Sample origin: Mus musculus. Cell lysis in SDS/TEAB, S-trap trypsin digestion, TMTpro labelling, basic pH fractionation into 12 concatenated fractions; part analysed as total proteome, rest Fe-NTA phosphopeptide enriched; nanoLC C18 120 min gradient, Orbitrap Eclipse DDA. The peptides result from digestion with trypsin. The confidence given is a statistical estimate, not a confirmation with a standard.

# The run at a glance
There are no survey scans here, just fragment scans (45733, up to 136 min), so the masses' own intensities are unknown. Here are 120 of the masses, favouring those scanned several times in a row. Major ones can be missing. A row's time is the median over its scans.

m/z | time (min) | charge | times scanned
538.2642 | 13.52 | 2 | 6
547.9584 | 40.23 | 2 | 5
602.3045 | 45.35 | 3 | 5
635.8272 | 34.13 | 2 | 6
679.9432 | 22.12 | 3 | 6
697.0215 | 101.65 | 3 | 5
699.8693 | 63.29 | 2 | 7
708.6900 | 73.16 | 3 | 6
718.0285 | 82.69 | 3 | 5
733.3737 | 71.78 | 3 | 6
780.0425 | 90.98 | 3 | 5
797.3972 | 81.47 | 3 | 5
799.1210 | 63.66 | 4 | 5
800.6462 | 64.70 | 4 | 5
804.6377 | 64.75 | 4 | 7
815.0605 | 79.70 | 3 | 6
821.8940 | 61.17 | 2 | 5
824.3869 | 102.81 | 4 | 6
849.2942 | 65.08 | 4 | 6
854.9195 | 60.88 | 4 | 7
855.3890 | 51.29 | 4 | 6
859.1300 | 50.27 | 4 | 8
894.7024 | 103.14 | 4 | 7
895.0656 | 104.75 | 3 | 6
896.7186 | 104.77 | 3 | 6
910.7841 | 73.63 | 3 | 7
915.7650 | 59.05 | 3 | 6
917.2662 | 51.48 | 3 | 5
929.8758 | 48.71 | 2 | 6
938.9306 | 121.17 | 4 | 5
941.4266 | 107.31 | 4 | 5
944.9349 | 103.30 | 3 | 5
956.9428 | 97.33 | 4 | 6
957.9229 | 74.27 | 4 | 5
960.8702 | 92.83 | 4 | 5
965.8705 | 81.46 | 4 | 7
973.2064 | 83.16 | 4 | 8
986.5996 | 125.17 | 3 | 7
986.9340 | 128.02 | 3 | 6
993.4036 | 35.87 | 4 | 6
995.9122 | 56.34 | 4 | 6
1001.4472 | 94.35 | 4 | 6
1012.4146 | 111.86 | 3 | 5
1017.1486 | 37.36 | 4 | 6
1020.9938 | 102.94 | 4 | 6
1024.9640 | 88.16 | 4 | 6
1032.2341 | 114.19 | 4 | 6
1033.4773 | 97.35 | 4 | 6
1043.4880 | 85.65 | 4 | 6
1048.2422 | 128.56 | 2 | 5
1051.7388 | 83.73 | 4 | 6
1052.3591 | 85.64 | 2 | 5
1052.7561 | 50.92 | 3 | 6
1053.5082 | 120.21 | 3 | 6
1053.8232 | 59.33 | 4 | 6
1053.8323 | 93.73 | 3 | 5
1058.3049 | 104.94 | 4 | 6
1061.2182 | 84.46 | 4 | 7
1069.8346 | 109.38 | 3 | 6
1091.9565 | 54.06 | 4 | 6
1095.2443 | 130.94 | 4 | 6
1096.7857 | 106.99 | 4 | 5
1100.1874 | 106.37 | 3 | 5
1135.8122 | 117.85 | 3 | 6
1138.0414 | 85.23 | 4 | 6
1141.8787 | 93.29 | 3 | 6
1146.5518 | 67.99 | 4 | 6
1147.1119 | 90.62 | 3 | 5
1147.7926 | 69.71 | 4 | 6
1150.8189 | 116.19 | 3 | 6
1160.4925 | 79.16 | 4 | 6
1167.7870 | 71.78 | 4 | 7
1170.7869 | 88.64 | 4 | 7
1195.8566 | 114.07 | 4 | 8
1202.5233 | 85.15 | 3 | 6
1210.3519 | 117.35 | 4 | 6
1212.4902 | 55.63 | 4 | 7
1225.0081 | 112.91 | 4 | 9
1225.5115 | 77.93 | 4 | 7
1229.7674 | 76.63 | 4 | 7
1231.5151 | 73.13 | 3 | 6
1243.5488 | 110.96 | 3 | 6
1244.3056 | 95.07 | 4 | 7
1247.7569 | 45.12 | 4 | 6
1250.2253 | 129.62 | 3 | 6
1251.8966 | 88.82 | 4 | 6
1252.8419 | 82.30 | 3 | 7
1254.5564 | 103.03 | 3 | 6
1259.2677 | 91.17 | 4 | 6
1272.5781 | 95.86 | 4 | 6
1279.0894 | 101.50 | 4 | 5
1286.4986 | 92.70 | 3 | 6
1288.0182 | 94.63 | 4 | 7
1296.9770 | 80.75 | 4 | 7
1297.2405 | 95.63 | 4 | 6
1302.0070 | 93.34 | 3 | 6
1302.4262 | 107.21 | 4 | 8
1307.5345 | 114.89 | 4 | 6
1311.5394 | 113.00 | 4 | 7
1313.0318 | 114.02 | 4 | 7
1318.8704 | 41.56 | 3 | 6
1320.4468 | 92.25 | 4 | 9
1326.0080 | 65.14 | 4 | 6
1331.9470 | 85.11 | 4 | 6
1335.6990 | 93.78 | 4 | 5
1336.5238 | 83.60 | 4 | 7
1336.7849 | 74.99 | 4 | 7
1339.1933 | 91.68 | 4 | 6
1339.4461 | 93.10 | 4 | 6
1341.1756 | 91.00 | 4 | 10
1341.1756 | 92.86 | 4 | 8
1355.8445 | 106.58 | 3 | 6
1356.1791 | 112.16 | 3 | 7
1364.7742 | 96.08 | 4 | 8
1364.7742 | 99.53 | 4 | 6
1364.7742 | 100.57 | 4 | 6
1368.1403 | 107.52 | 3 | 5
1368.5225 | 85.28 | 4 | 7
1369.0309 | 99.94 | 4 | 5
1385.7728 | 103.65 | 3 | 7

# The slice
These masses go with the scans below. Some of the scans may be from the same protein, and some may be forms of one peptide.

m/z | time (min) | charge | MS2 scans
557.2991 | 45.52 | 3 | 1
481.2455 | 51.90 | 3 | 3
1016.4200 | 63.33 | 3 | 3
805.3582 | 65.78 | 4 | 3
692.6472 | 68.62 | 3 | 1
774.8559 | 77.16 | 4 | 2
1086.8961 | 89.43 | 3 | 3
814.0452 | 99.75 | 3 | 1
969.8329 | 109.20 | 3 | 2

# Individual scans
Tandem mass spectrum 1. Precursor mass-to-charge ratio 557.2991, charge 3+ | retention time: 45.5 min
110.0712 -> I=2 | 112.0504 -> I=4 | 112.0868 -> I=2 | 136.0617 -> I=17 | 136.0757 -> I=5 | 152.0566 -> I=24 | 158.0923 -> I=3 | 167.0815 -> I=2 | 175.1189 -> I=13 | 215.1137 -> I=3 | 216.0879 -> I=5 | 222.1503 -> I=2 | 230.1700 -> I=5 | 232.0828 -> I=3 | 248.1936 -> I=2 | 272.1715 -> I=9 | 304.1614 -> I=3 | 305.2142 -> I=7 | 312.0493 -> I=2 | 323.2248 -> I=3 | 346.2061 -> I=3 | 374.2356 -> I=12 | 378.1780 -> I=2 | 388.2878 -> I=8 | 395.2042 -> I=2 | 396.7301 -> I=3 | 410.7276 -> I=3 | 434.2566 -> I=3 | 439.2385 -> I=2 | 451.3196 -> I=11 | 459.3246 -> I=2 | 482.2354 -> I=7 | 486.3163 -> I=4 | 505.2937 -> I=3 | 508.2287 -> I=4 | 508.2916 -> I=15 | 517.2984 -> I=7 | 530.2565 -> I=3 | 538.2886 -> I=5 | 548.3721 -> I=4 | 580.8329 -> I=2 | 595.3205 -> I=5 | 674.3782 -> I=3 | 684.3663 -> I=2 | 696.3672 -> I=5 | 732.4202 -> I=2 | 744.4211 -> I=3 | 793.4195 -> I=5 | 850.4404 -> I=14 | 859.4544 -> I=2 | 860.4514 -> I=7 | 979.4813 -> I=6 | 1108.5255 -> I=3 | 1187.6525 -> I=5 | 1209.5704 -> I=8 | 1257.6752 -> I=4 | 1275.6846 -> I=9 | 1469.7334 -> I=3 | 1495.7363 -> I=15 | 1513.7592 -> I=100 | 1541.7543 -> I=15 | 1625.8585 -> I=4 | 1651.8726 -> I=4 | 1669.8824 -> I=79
Peak annotations: Imm-R-NH3 at 112.0868, Imm-Y at 136.0757, y1-NH3 at 158.0923, y1 at 175.1189, y2-NH3 at 215.1137, intact tag at 305.2142, b3^2+ at 346.2061, y3-NH3 at 378.1780, y3 at 395.2042, b4^2+ at 410.7276, b5^2+ at 439.2385, y4 at 482.2354, b7^2+ at 538.2886, y5 at 595.3205, b3-NH3 at 674.3782, y6 at 696.3672, y7 at 793.4195, y8 at 850.4404, b5-H2O at 859.4544, y9 at 979.4813, y10 at 1108.5255, y11 at 1209.5704, b9-H2O at 1257.6752, b9 at 1275.6846, parent at 1669.8824
First choice: [TMTpro]-RTEEGPTLSYGR (firm)

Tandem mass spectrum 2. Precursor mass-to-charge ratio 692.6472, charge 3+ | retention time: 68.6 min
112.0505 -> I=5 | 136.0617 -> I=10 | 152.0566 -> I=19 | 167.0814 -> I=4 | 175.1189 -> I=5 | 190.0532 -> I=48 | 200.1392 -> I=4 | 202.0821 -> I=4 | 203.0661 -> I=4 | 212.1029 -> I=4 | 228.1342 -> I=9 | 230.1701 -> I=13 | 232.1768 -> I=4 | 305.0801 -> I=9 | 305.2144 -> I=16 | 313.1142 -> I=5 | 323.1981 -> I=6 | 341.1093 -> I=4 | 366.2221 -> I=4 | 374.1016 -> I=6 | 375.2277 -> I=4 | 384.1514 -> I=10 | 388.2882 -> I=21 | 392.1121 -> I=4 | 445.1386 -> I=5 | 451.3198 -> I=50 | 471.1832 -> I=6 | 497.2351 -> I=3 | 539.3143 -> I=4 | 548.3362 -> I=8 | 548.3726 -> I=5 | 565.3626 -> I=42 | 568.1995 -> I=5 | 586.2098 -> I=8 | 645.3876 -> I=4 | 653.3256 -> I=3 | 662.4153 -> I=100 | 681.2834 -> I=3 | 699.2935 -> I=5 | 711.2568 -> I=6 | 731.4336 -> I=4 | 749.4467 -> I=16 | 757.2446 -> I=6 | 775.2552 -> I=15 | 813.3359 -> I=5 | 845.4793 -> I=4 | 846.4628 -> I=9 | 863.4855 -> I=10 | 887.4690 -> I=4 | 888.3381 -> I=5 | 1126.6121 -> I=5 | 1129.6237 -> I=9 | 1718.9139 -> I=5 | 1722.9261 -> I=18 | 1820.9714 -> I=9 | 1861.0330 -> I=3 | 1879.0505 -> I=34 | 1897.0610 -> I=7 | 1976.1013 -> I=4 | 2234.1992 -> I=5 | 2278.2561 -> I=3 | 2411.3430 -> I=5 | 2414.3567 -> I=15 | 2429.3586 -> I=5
Peak annotations: b1 at 190.0532, int(IN-CO) at 200.1392, int(NS) at 202.0821, int(DS) at 203.0661, int(PN) at 212.1029, int(IN) at 228.1342, b2 at 305.0801, intact tag at 305.2144, y3-NH3^2+ at 323.1981, y4-H2O^2+ at 366.2221, b3-H2O at 374.1016, y4^2+ at 375.2277, b3 at 392.1121, b4-H2O at 445.1386, y1 at 451.3198, y2-NH3 at 548.3362, y2 at 565.3626, y3-NH3 at 645.3876, y3 at 662.4153, y4-H2O at 731.4336, y4 at 749.4467, b7-H3PO4 at 775.2552, y5-H2O at 845.4793, y5-NH3 at 846.4628, y5 at 863.4855, b8-H3PO4 at 888.3381
First choice: [Acetyl]-M[Oxidation]DSAS[Phospho]QDINLNSPNK[TMTpro] (good) or [Acetyl]-M[Oxidation]DS[Phospho]ASQDINLNSPNK[TMTpro] (speculative)
The peaks do not settle the modification site.

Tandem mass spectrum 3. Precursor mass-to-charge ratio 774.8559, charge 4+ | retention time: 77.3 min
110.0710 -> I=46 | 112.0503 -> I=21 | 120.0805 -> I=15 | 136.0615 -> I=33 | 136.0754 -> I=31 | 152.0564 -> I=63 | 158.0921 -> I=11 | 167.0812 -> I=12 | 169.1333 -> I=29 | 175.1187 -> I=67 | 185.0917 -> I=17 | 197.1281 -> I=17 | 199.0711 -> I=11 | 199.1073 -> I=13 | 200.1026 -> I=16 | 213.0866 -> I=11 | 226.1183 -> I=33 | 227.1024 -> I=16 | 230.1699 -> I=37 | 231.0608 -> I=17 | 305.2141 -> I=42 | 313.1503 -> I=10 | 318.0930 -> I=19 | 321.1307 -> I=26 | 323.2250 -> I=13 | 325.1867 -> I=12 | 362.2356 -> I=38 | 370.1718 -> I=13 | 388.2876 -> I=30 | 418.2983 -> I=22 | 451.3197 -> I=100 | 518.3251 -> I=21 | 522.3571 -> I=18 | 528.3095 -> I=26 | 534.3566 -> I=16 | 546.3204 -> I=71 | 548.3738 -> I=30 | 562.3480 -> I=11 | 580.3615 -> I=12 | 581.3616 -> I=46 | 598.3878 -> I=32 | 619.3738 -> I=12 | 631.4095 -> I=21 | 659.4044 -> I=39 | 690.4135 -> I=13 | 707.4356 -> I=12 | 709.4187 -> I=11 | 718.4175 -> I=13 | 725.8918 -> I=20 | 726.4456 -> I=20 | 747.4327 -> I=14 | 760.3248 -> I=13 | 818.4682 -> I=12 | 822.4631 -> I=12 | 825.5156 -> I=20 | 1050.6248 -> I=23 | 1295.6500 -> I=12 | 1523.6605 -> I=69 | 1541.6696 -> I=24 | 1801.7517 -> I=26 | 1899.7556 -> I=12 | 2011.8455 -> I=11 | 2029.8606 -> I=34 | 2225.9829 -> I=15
Peak annotations: Imm-H at 110.0710, Imm-Y at 136.0754, y1-NH3 at 158.0921, y1 at 175.1187, intact tag at 305.2141, int(LNP) at 325.1867, b1 at 362.2356, a3 at 518.3251, b3-H2O at 528.3095, b3 at 546.3204, a4 at 631.4095, b4 at 659.4044, y6 at 760.3248, y13-H3PO4 at 1523.6605, y15-H3PO4 at 1801.7517, y17-H3PO4 at 2029.8606, y19-H3PO4 at 2225.9829
First choice: [TMTpro]-GPSLNPVLDYDHGS[Phospho]RSQESGYYDR (tentative) or [TMTpro]-GPSLNPVLDYDHGSRS[Phospho]QESGYYDR (speculative) or [TMTpro]-GPSLNPVLDY[Phospho]DHGSRSQESGYYDR (speculative)
The peaks do not settle the modification site.

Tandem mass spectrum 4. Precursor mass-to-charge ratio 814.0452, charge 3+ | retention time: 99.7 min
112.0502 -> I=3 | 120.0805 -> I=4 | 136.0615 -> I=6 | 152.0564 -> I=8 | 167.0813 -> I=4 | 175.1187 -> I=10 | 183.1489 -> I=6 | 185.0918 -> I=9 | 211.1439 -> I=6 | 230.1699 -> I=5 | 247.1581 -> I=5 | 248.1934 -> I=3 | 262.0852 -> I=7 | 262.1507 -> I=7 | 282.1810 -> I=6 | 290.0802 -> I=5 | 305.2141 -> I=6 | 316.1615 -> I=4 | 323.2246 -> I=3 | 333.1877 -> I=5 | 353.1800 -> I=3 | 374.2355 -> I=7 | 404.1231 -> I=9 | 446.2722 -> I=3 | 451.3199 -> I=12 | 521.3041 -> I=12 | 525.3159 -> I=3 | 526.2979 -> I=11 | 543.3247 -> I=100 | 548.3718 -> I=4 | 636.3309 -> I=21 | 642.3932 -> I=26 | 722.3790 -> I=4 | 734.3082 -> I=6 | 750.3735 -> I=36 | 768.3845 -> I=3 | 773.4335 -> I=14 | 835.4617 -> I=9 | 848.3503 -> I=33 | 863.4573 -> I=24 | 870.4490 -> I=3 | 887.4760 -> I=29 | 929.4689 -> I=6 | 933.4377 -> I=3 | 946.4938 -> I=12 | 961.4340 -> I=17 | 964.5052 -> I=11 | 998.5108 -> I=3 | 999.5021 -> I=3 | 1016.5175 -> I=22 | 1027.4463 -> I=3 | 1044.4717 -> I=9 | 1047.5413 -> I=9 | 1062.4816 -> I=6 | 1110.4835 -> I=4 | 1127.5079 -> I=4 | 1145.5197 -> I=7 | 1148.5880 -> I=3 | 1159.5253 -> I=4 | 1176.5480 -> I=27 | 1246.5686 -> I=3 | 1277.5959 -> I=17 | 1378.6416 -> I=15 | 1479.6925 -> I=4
Peak annotations: Imm-F at 120.0805, y1 at 175.1187, int(PL-CO) at 183.1489, int(PL) at 211.1439, int(TC[Carbamidomethyl]) at 262.0852, y2 at 262.1507, int(PLA) at 282.1810, int(C[Carbamidomethyl]E) at 290.0802, intact tag at 305.2141, y3-NH3 at 316.1615, y3 at 333.1877, int(C[Carbamidomethyl]EN) at 404.1231, y4 at 446.2722, b2-H3PO4 at 521.3041, y5-H2O at 525.3159, y5-NH3 at 526.2979, y5 at 543.3247, b3-H3PO4 at 636.3309, y6 at 642.3932, b3 at 734.3082, b4-H3PO4 at 750.3735, y7 at 773.4335, b4 at 848.3503, b5-H3PO4 at 863.4573, y8-NH3 at 870.4490, y8 at 887.4760, a5 at 933.4377, b5 at 961.4340, b6-H3PO4 at 964.5052, y9-H2O at 998.5108, y9 at 1016.5175, b6-H2O at 1044.4717, b6 at 1062.4816, b7-H2O at 1145.5197, y10-NH3 at 1159.5253, y10 at 1176.5480, b8-H2O at 1246.5686, y11 at 1277.5959, y12 at 1378.6416, y13 at 1479.6925
First choice: [TMTpro]-S[Phospho]FDNLTTTC[Carbamidomethyl]ENMVPLASR (firm)

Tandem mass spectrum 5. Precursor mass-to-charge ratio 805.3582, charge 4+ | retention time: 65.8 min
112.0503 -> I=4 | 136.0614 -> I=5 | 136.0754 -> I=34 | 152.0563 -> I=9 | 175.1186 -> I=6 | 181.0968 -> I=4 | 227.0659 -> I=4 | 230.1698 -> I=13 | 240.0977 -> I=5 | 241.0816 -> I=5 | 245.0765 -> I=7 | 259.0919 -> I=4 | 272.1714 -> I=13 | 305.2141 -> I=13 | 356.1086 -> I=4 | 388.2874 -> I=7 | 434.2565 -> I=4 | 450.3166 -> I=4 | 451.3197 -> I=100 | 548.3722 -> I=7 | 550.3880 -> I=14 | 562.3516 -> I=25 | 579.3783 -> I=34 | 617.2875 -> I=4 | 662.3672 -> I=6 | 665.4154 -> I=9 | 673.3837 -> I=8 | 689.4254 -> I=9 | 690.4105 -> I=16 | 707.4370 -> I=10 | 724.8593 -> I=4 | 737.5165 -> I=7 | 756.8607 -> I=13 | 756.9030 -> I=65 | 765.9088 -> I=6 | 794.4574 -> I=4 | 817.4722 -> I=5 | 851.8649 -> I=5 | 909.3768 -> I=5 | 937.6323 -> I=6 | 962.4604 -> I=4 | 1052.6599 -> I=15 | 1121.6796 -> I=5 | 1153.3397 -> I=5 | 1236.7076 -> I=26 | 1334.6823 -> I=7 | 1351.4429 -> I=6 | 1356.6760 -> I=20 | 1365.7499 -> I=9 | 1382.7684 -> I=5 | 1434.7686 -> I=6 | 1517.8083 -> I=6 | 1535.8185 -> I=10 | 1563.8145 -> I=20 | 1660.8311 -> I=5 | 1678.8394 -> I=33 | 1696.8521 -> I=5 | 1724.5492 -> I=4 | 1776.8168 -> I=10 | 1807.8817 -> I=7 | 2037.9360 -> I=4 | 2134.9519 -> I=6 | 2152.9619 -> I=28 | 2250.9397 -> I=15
Peak annotations: Imm-Y at 136.0754, int(DE-H2O) at 227.0659, int(DE) at 245.0765, intact tag at 305.2141, y1 at 451.3197, y2-NH3 at 562.3516, y2 at 579.3783, y3-H2O at 689.4254, y3-NH3 at 690.4105, y3 at 707.4370, b1 at 737.5165, b3 at 937.6323, b4 at 1052.6599, b5-H3PO4 at 1121.6796, b6-H3PO4 at 1236.7076, b6 at 1334.6823, b7-H3PO4 at 1365.7499, b10-H3PO4 at 1776.8168, b14-H3PO4 at 2250.9397
First choice: [TMTpro]-K[TMTpro]SLDS[Phospho]DES[Phospho]EDEDDDYQQK[TMTpro] (fair) or [TMTpro]-K[TMTpro]SLDS[Phospho]DESEDEDDDY[Phospho]QQK[TMTpro] (speculative)
The peaks do not settle the modification site.

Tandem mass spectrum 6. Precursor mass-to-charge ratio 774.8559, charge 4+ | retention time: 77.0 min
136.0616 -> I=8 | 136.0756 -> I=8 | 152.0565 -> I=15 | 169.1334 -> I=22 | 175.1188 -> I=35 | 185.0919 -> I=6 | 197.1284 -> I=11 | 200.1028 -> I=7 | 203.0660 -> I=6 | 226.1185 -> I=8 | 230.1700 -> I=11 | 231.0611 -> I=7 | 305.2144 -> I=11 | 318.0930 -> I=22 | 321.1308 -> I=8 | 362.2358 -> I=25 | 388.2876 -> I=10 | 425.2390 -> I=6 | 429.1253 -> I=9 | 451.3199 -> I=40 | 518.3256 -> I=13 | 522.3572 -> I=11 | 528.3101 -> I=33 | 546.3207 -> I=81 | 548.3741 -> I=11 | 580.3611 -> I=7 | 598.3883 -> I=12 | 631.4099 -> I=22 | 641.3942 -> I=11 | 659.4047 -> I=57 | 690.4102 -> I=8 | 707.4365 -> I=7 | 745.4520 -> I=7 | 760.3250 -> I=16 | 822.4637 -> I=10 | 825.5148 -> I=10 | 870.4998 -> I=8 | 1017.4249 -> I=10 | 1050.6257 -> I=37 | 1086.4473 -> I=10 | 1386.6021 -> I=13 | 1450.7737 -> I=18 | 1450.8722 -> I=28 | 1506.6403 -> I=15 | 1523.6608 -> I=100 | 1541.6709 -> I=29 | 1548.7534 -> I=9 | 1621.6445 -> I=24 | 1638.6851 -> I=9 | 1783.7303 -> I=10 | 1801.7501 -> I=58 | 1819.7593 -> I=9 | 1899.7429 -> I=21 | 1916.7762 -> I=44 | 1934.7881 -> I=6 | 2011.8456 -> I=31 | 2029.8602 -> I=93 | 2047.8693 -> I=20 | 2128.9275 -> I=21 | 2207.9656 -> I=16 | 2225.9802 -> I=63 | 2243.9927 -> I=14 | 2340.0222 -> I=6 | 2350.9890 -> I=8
Peak annotations: Imm-Y at 136.0756, int(PV-CO) at 169.1334, y1 at 175.1188, int(PS) at 185.0919, int(PV) at 197.1284, intact tag at 305.2144, b1 at 362.2358, int(PVLD) at 425.2390, a3 at 518.3256, b3-H2O at 528.3101, b3 at 546.3207, a4 at 631.4099, b4-H2O at 641.3942, b4 at 659.4047, y6 at 760.3250, b6 at 870.4998, y8 at 1017.4249, y9-H3PO4 at 1086.4473, y12-H3PO4 at 1386.6021, y13-H3PO4 at 1523.6608, y13 at 1621.6445, y14-H3PO4 at 1638.6851, y15-H3PO4 at 1801.7501, y15 at 1899.7429, y16-H3PO4 at 1916.7762, y17-H3PO4 at 2029.8602, y18-H3PO4 at 2128.9275, y19-H3PO4 at 2225.9802, y20-H3PO4 at 2340.0222
First choice: [TMTpro]-GPSLNPVLDYDHGSRS[Phospho]QESGYYDR (fair) or [TMTpro]-GPSLNPVLDYDHGS[Phospho]RSQESGYYDR (speculative)
The peaks do not settle the modification site.

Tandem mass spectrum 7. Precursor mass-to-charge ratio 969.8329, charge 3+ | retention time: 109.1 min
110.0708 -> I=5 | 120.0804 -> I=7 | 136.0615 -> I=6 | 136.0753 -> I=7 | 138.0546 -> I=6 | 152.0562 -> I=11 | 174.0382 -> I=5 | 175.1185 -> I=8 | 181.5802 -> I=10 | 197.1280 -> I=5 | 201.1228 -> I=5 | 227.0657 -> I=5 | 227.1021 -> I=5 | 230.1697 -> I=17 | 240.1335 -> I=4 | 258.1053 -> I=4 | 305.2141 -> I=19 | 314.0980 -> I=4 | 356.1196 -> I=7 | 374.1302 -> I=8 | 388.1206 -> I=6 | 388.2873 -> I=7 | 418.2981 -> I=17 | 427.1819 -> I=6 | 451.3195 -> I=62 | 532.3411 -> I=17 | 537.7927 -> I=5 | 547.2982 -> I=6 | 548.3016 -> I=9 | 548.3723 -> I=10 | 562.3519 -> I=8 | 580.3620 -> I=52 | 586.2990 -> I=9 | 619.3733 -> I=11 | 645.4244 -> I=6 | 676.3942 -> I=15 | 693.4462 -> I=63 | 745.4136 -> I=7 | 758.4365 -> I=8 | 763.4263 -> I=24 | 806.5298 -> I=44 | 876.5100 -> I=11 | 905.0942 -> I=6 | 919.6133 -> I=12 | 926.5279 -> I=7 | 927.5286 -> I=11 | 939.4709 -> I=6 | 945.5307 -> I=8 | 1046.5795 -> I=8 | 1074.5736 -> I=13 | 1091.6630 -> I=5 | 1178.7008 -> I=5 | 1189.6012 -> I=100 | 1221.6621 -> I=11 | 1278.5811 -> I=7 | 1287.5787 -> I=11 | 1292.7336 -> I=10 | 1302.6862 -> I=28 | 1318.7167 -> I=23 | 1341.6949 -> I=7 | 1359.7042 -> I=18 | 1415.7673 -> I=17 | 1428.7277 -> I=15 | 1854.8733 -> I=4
Peak annotations: int(SL) at 201.1228, intact tag at 305.2141, b1 at 418.2981, y1 at 451.3195, b2 at 532.3411, y2-H2O at 562.3519, y2 at 580.3620, b3 at 619.3733, b4 at 676.3942, y3 at 693.4462, b5-H2O at 745.4136, b5 at 763.4263, y4 at 806.5298, b6 at 876.5100, y5 at 919.6133, b7-H3PO4 at 945.5307, b8-H3PO4 at 1074.5736, y7 at 1091.6630, y8 at 1178.7008, b9-H3PO4 at 1189.6012, b9 at 1287.5787, y10 at 1292.7336, b10-H3PO4 at 1302.6862, b11-H3PO4 at 1359.7042
First choice: [TMTpro]-LNSGSLS[Phospho]EDLGSAGGSGDIILEK[TMTpro] (firm)

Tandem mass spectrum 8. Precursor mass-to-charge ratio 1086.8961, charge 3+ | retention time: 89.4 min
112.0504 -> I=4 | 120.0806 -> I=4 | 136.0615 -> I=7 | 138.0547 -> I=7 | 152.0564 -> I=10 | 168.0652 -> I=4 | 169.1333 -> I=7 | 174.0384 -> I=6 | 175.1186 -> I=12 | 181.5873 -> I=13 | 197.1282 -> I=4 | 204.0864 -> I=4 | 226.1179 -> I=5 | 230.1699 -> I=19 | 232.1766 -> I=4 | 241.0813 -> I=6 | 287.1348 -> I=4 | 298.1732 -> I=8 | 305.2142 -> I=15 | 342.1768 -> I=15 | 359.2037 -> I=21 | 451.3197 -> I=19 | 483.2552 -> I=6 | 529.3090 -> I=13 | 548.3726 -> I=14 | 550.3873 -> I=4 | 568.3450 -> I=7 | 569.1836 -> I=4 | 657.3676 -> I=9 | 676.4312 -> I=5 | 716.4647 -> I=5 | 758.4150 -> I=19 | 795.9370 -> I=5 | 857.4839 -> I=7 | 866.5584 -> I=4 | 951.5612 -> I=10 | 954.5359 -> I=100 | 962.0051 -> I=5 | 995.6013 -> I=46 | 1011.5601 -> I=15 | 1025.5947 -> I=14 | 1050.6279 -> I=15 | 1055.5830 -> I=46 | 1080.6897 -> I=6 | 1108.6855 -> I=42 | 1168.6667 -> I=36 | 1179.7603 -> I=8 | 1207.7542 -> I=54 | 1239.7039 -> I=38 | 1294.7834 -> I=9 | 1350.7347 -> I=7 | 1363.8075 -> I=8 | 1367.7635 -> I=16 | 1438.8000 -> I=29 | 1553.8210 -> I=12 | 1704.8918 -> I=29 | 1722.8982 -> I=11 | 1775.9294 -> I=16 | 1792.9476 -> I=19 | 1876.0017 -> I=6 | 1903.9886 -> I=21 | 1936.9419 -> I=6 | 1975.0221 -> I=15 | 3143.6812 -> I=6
Peak annotations: int(PV-CO) at 169.1333, y1 at 175.1186, int(PV) at 197.1282, int(TQG) at 287.1348, int(TPV) at 298.1732, intact tag at 305.2142, y3-NH3 at 342.1768, y3 at 359.2037, int(PVTQG) at 483.2552, y5 at 529.3090, y6 at 657.3676, y7 at 758.4150, y8 at 857.4839, b2 at 866.5584, y9 at 954.5359, b3 at 995.6013, y10 at 1055.5830, a4 at 1080.6897, b4 at 1108.6855, y11 at 1168.6667, a5 at 1179.7603, b5 at 1207.7542, y12 at 1239.7039, b6 at 1294.7834, y13-NH3 at 1350.7347, b7-H3PO4 at 1363.8075, y13 at 1367.7635, y14 at 1438.8000, y15 at 1553.8210, b10-H3PO4 at 1722.8982
First choice: [TMTpro]-K[TMTpro]EELVSS[Phospho]EDDAQALTPVTQGLPSR (firm)

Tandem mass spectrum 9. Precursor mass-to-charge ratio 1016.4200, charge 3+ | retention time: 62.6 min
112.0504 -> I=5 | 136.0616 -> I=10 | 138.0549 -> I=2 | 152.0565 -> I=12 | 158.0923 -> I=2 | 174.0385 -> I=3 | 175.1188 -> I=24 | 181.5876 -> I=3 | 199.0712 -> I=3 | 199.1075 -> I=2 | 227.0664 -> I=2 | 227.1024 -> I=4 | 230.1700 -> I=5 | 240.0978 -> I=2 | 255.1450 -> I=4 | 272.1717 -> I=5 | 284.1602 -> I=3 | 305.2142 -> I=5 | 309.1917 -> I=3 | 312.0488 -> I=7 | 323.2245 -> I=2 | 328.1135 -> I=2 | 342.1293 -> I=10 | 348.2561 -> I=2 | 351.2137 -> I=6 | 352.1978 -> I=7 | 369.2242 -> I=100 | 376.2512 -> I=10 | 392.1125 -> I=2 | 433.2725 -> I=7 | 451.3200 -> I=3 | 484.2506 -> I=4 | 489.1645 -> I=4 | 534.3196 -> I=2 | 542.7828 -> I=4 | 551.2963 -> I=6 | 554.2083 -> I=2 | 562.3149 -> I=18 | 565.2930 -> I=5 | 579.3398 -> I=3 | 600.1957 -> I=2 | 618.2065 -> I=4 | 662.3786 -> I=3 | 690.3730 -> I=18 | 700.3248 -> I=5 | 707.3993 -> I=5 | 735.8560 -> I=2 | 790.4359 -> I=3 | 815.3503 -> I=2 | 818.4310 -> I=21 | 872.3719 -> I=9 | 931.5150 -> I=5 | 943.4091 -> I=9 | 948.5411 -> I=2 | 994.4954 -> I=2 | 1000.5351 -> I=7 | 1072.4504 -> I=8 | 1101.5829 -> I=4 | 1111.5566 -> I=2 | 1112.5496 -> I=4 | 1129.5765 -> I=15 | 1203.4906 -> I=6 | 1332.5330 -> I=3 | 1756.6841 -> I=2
Peak annotations: y1-NH3 at 158.0923, y1 at 175.1188, int(EP-CO) at 199.1075, int(EP) at 227.1024, y2-NH3 at 255.1450, y2 at 272.1717, intact tag at 305.2142, int(DDP) at 328.1135, int(PED) at 342.1293, a1 at 348.2561, y3-H2O at 351.2137, y3-NH3 at 352.1978, y3 at 369.2242, b1 at 376.2512, int(EDM[Oxidation]) at 392.1125, b2 at 433.2725, y4 at 484.2506, int(PEDM[Oxidation]) at 489.1645, a3 at 534.3196, b3 at 562.3149, int(PEDM[Oxidation]E) at 618.2065, a4 at 662.3786, b4 at 690.3730, y6 at 700.3248, a5 at 790.4359, y7 at 815.3503, b5 at 818.4310, y8 at 872.3719, b6 at 931.5150, y9 at 943.4091, b7-H3PO4 at 1000.5351, y10 at 1072.4504, b8-H3PO4 at 1129.5765, y11 at 1203.4906, y12 at 1332.5330, y16-CH4SO at 1756.6841
First choice: [TMTpro]-AGEQQLS[Phospho]EPEDM[Oxidation]EMEAGDTDDPPR (firm)

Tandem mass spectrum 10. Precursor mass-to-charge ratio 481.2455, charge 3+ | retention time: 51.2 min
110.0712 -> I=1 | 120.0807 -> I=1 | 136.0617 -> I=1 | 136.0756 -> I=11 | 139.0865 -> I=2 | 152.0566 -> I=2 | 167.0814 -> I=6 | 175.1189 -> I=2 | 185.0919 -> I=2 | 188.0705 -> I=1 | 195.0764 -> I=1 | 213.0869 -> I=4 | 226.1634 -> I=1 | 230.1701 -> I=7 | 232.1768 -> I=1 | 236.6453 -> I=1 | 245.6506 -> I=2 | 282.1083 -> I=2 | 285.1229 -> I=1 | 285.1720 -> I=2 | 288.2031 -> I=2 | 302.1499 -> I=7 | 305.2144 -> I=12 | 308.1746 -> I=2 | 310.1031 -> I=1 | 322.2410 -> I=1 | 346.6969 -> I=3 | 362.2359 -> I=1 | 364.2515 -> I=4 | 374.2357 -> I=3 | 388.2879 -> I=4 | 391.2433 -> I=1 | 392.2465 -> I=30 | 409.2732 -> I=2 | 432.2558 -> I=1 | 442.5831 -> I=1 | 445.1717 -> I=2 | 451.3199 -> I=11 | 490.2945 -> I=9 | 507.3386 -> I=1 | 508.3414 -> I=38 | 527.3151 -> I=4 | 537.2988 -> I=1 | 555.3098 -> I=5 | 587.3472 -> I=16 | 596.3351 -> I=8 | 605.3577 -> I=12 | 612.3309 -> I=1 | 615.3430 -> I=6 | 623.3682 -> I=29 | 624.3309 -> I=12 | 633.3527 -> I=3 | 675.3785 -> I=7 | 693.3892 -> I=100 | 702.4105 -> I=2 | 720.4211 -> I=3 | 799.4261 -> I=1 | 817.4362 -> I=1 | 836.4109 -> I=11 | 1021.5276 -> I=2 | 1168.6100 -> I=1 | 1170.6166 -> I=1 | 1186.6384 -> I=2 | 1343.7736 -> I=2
Peak annotations: Imm-Y at 136.0756, int(PD-CO) at 185.0919, int(PD) at 213.0869, y1^2+ at 226.1634, intact tag at 305.2144, a1 at 364.2515, b1 at 392.2465, y1 at 451.3199, y2 at 508.3414, a2 at 527.3151, b2-H2O at 537.2988, b2 at 555.3098, y3-H2O at 605.3577, y3 at 623.3682, b3-H3PO4 at 624.3309, y4-H2O at 702.4105, y4 at 720.4211, b5-H3PO4 at 836.4109
First choice: [TMTpro]-SYS[Phospho]PDGK[TMTpro] (firm)

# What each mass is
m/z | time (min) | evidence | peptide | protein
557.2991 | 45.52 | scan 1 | [TMTpro]-RTEEGPTLSYGR | Matr3
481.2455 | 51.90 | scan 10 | [TMTpro]-SYS[Phospho]PDGK[TMTpro] | Matr3
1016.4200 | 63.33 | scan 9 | [TMTpro]-AGEQQLS[Phospho]EPEDM[Oxidation]EMEAGDTDDPPR | Usp7
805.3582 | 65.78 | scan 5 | [TMTpro]-K[TMTpro]SLDS[Phospho]DES[Phospho]EDEDDDYQQK[TMTpro] (site uncertain) | Pdap1
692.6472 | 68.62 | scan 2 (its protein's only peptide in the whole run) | [Acetyl]-M[Oxidation]DSAS[Phospho]QDINLNSPNK[TMTpro] (site uncertain) | Tpd52l2 (rests on one peptide)
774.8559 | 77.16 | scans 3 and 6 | [TMTpro]-GPSLNPVLDYDHGSRS[Phospho]QESGYYDR (site uncertain) | Matr3
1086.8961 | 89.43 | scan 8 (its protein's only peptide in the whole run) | [TMTpro]-K[TMTpro]EELVSS[Phospho]EDDAQALTPVTQGLPSR | Rnf40 (rests on one peptide)
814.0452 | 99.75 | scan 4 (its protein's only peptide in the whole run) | [TMTpro]-S[Phospho]FDNLTTTC[Carbamidomethyl]ENMVPLASR | Mtmr3 (rests on one peptide)
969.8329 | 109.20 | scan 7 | [TMTpro]-LNSGSLS[Phospho]EDLGSAGGSGDIILEK[TMTpro] | Ehmt2

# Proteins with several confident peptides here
- Scans 1, 3, 6 and 10: 3 peptides of Matrin-3 (Matr3, Q8K310). These scans cover residues 149-160, 193-216 and 596-602 of its 846 residues.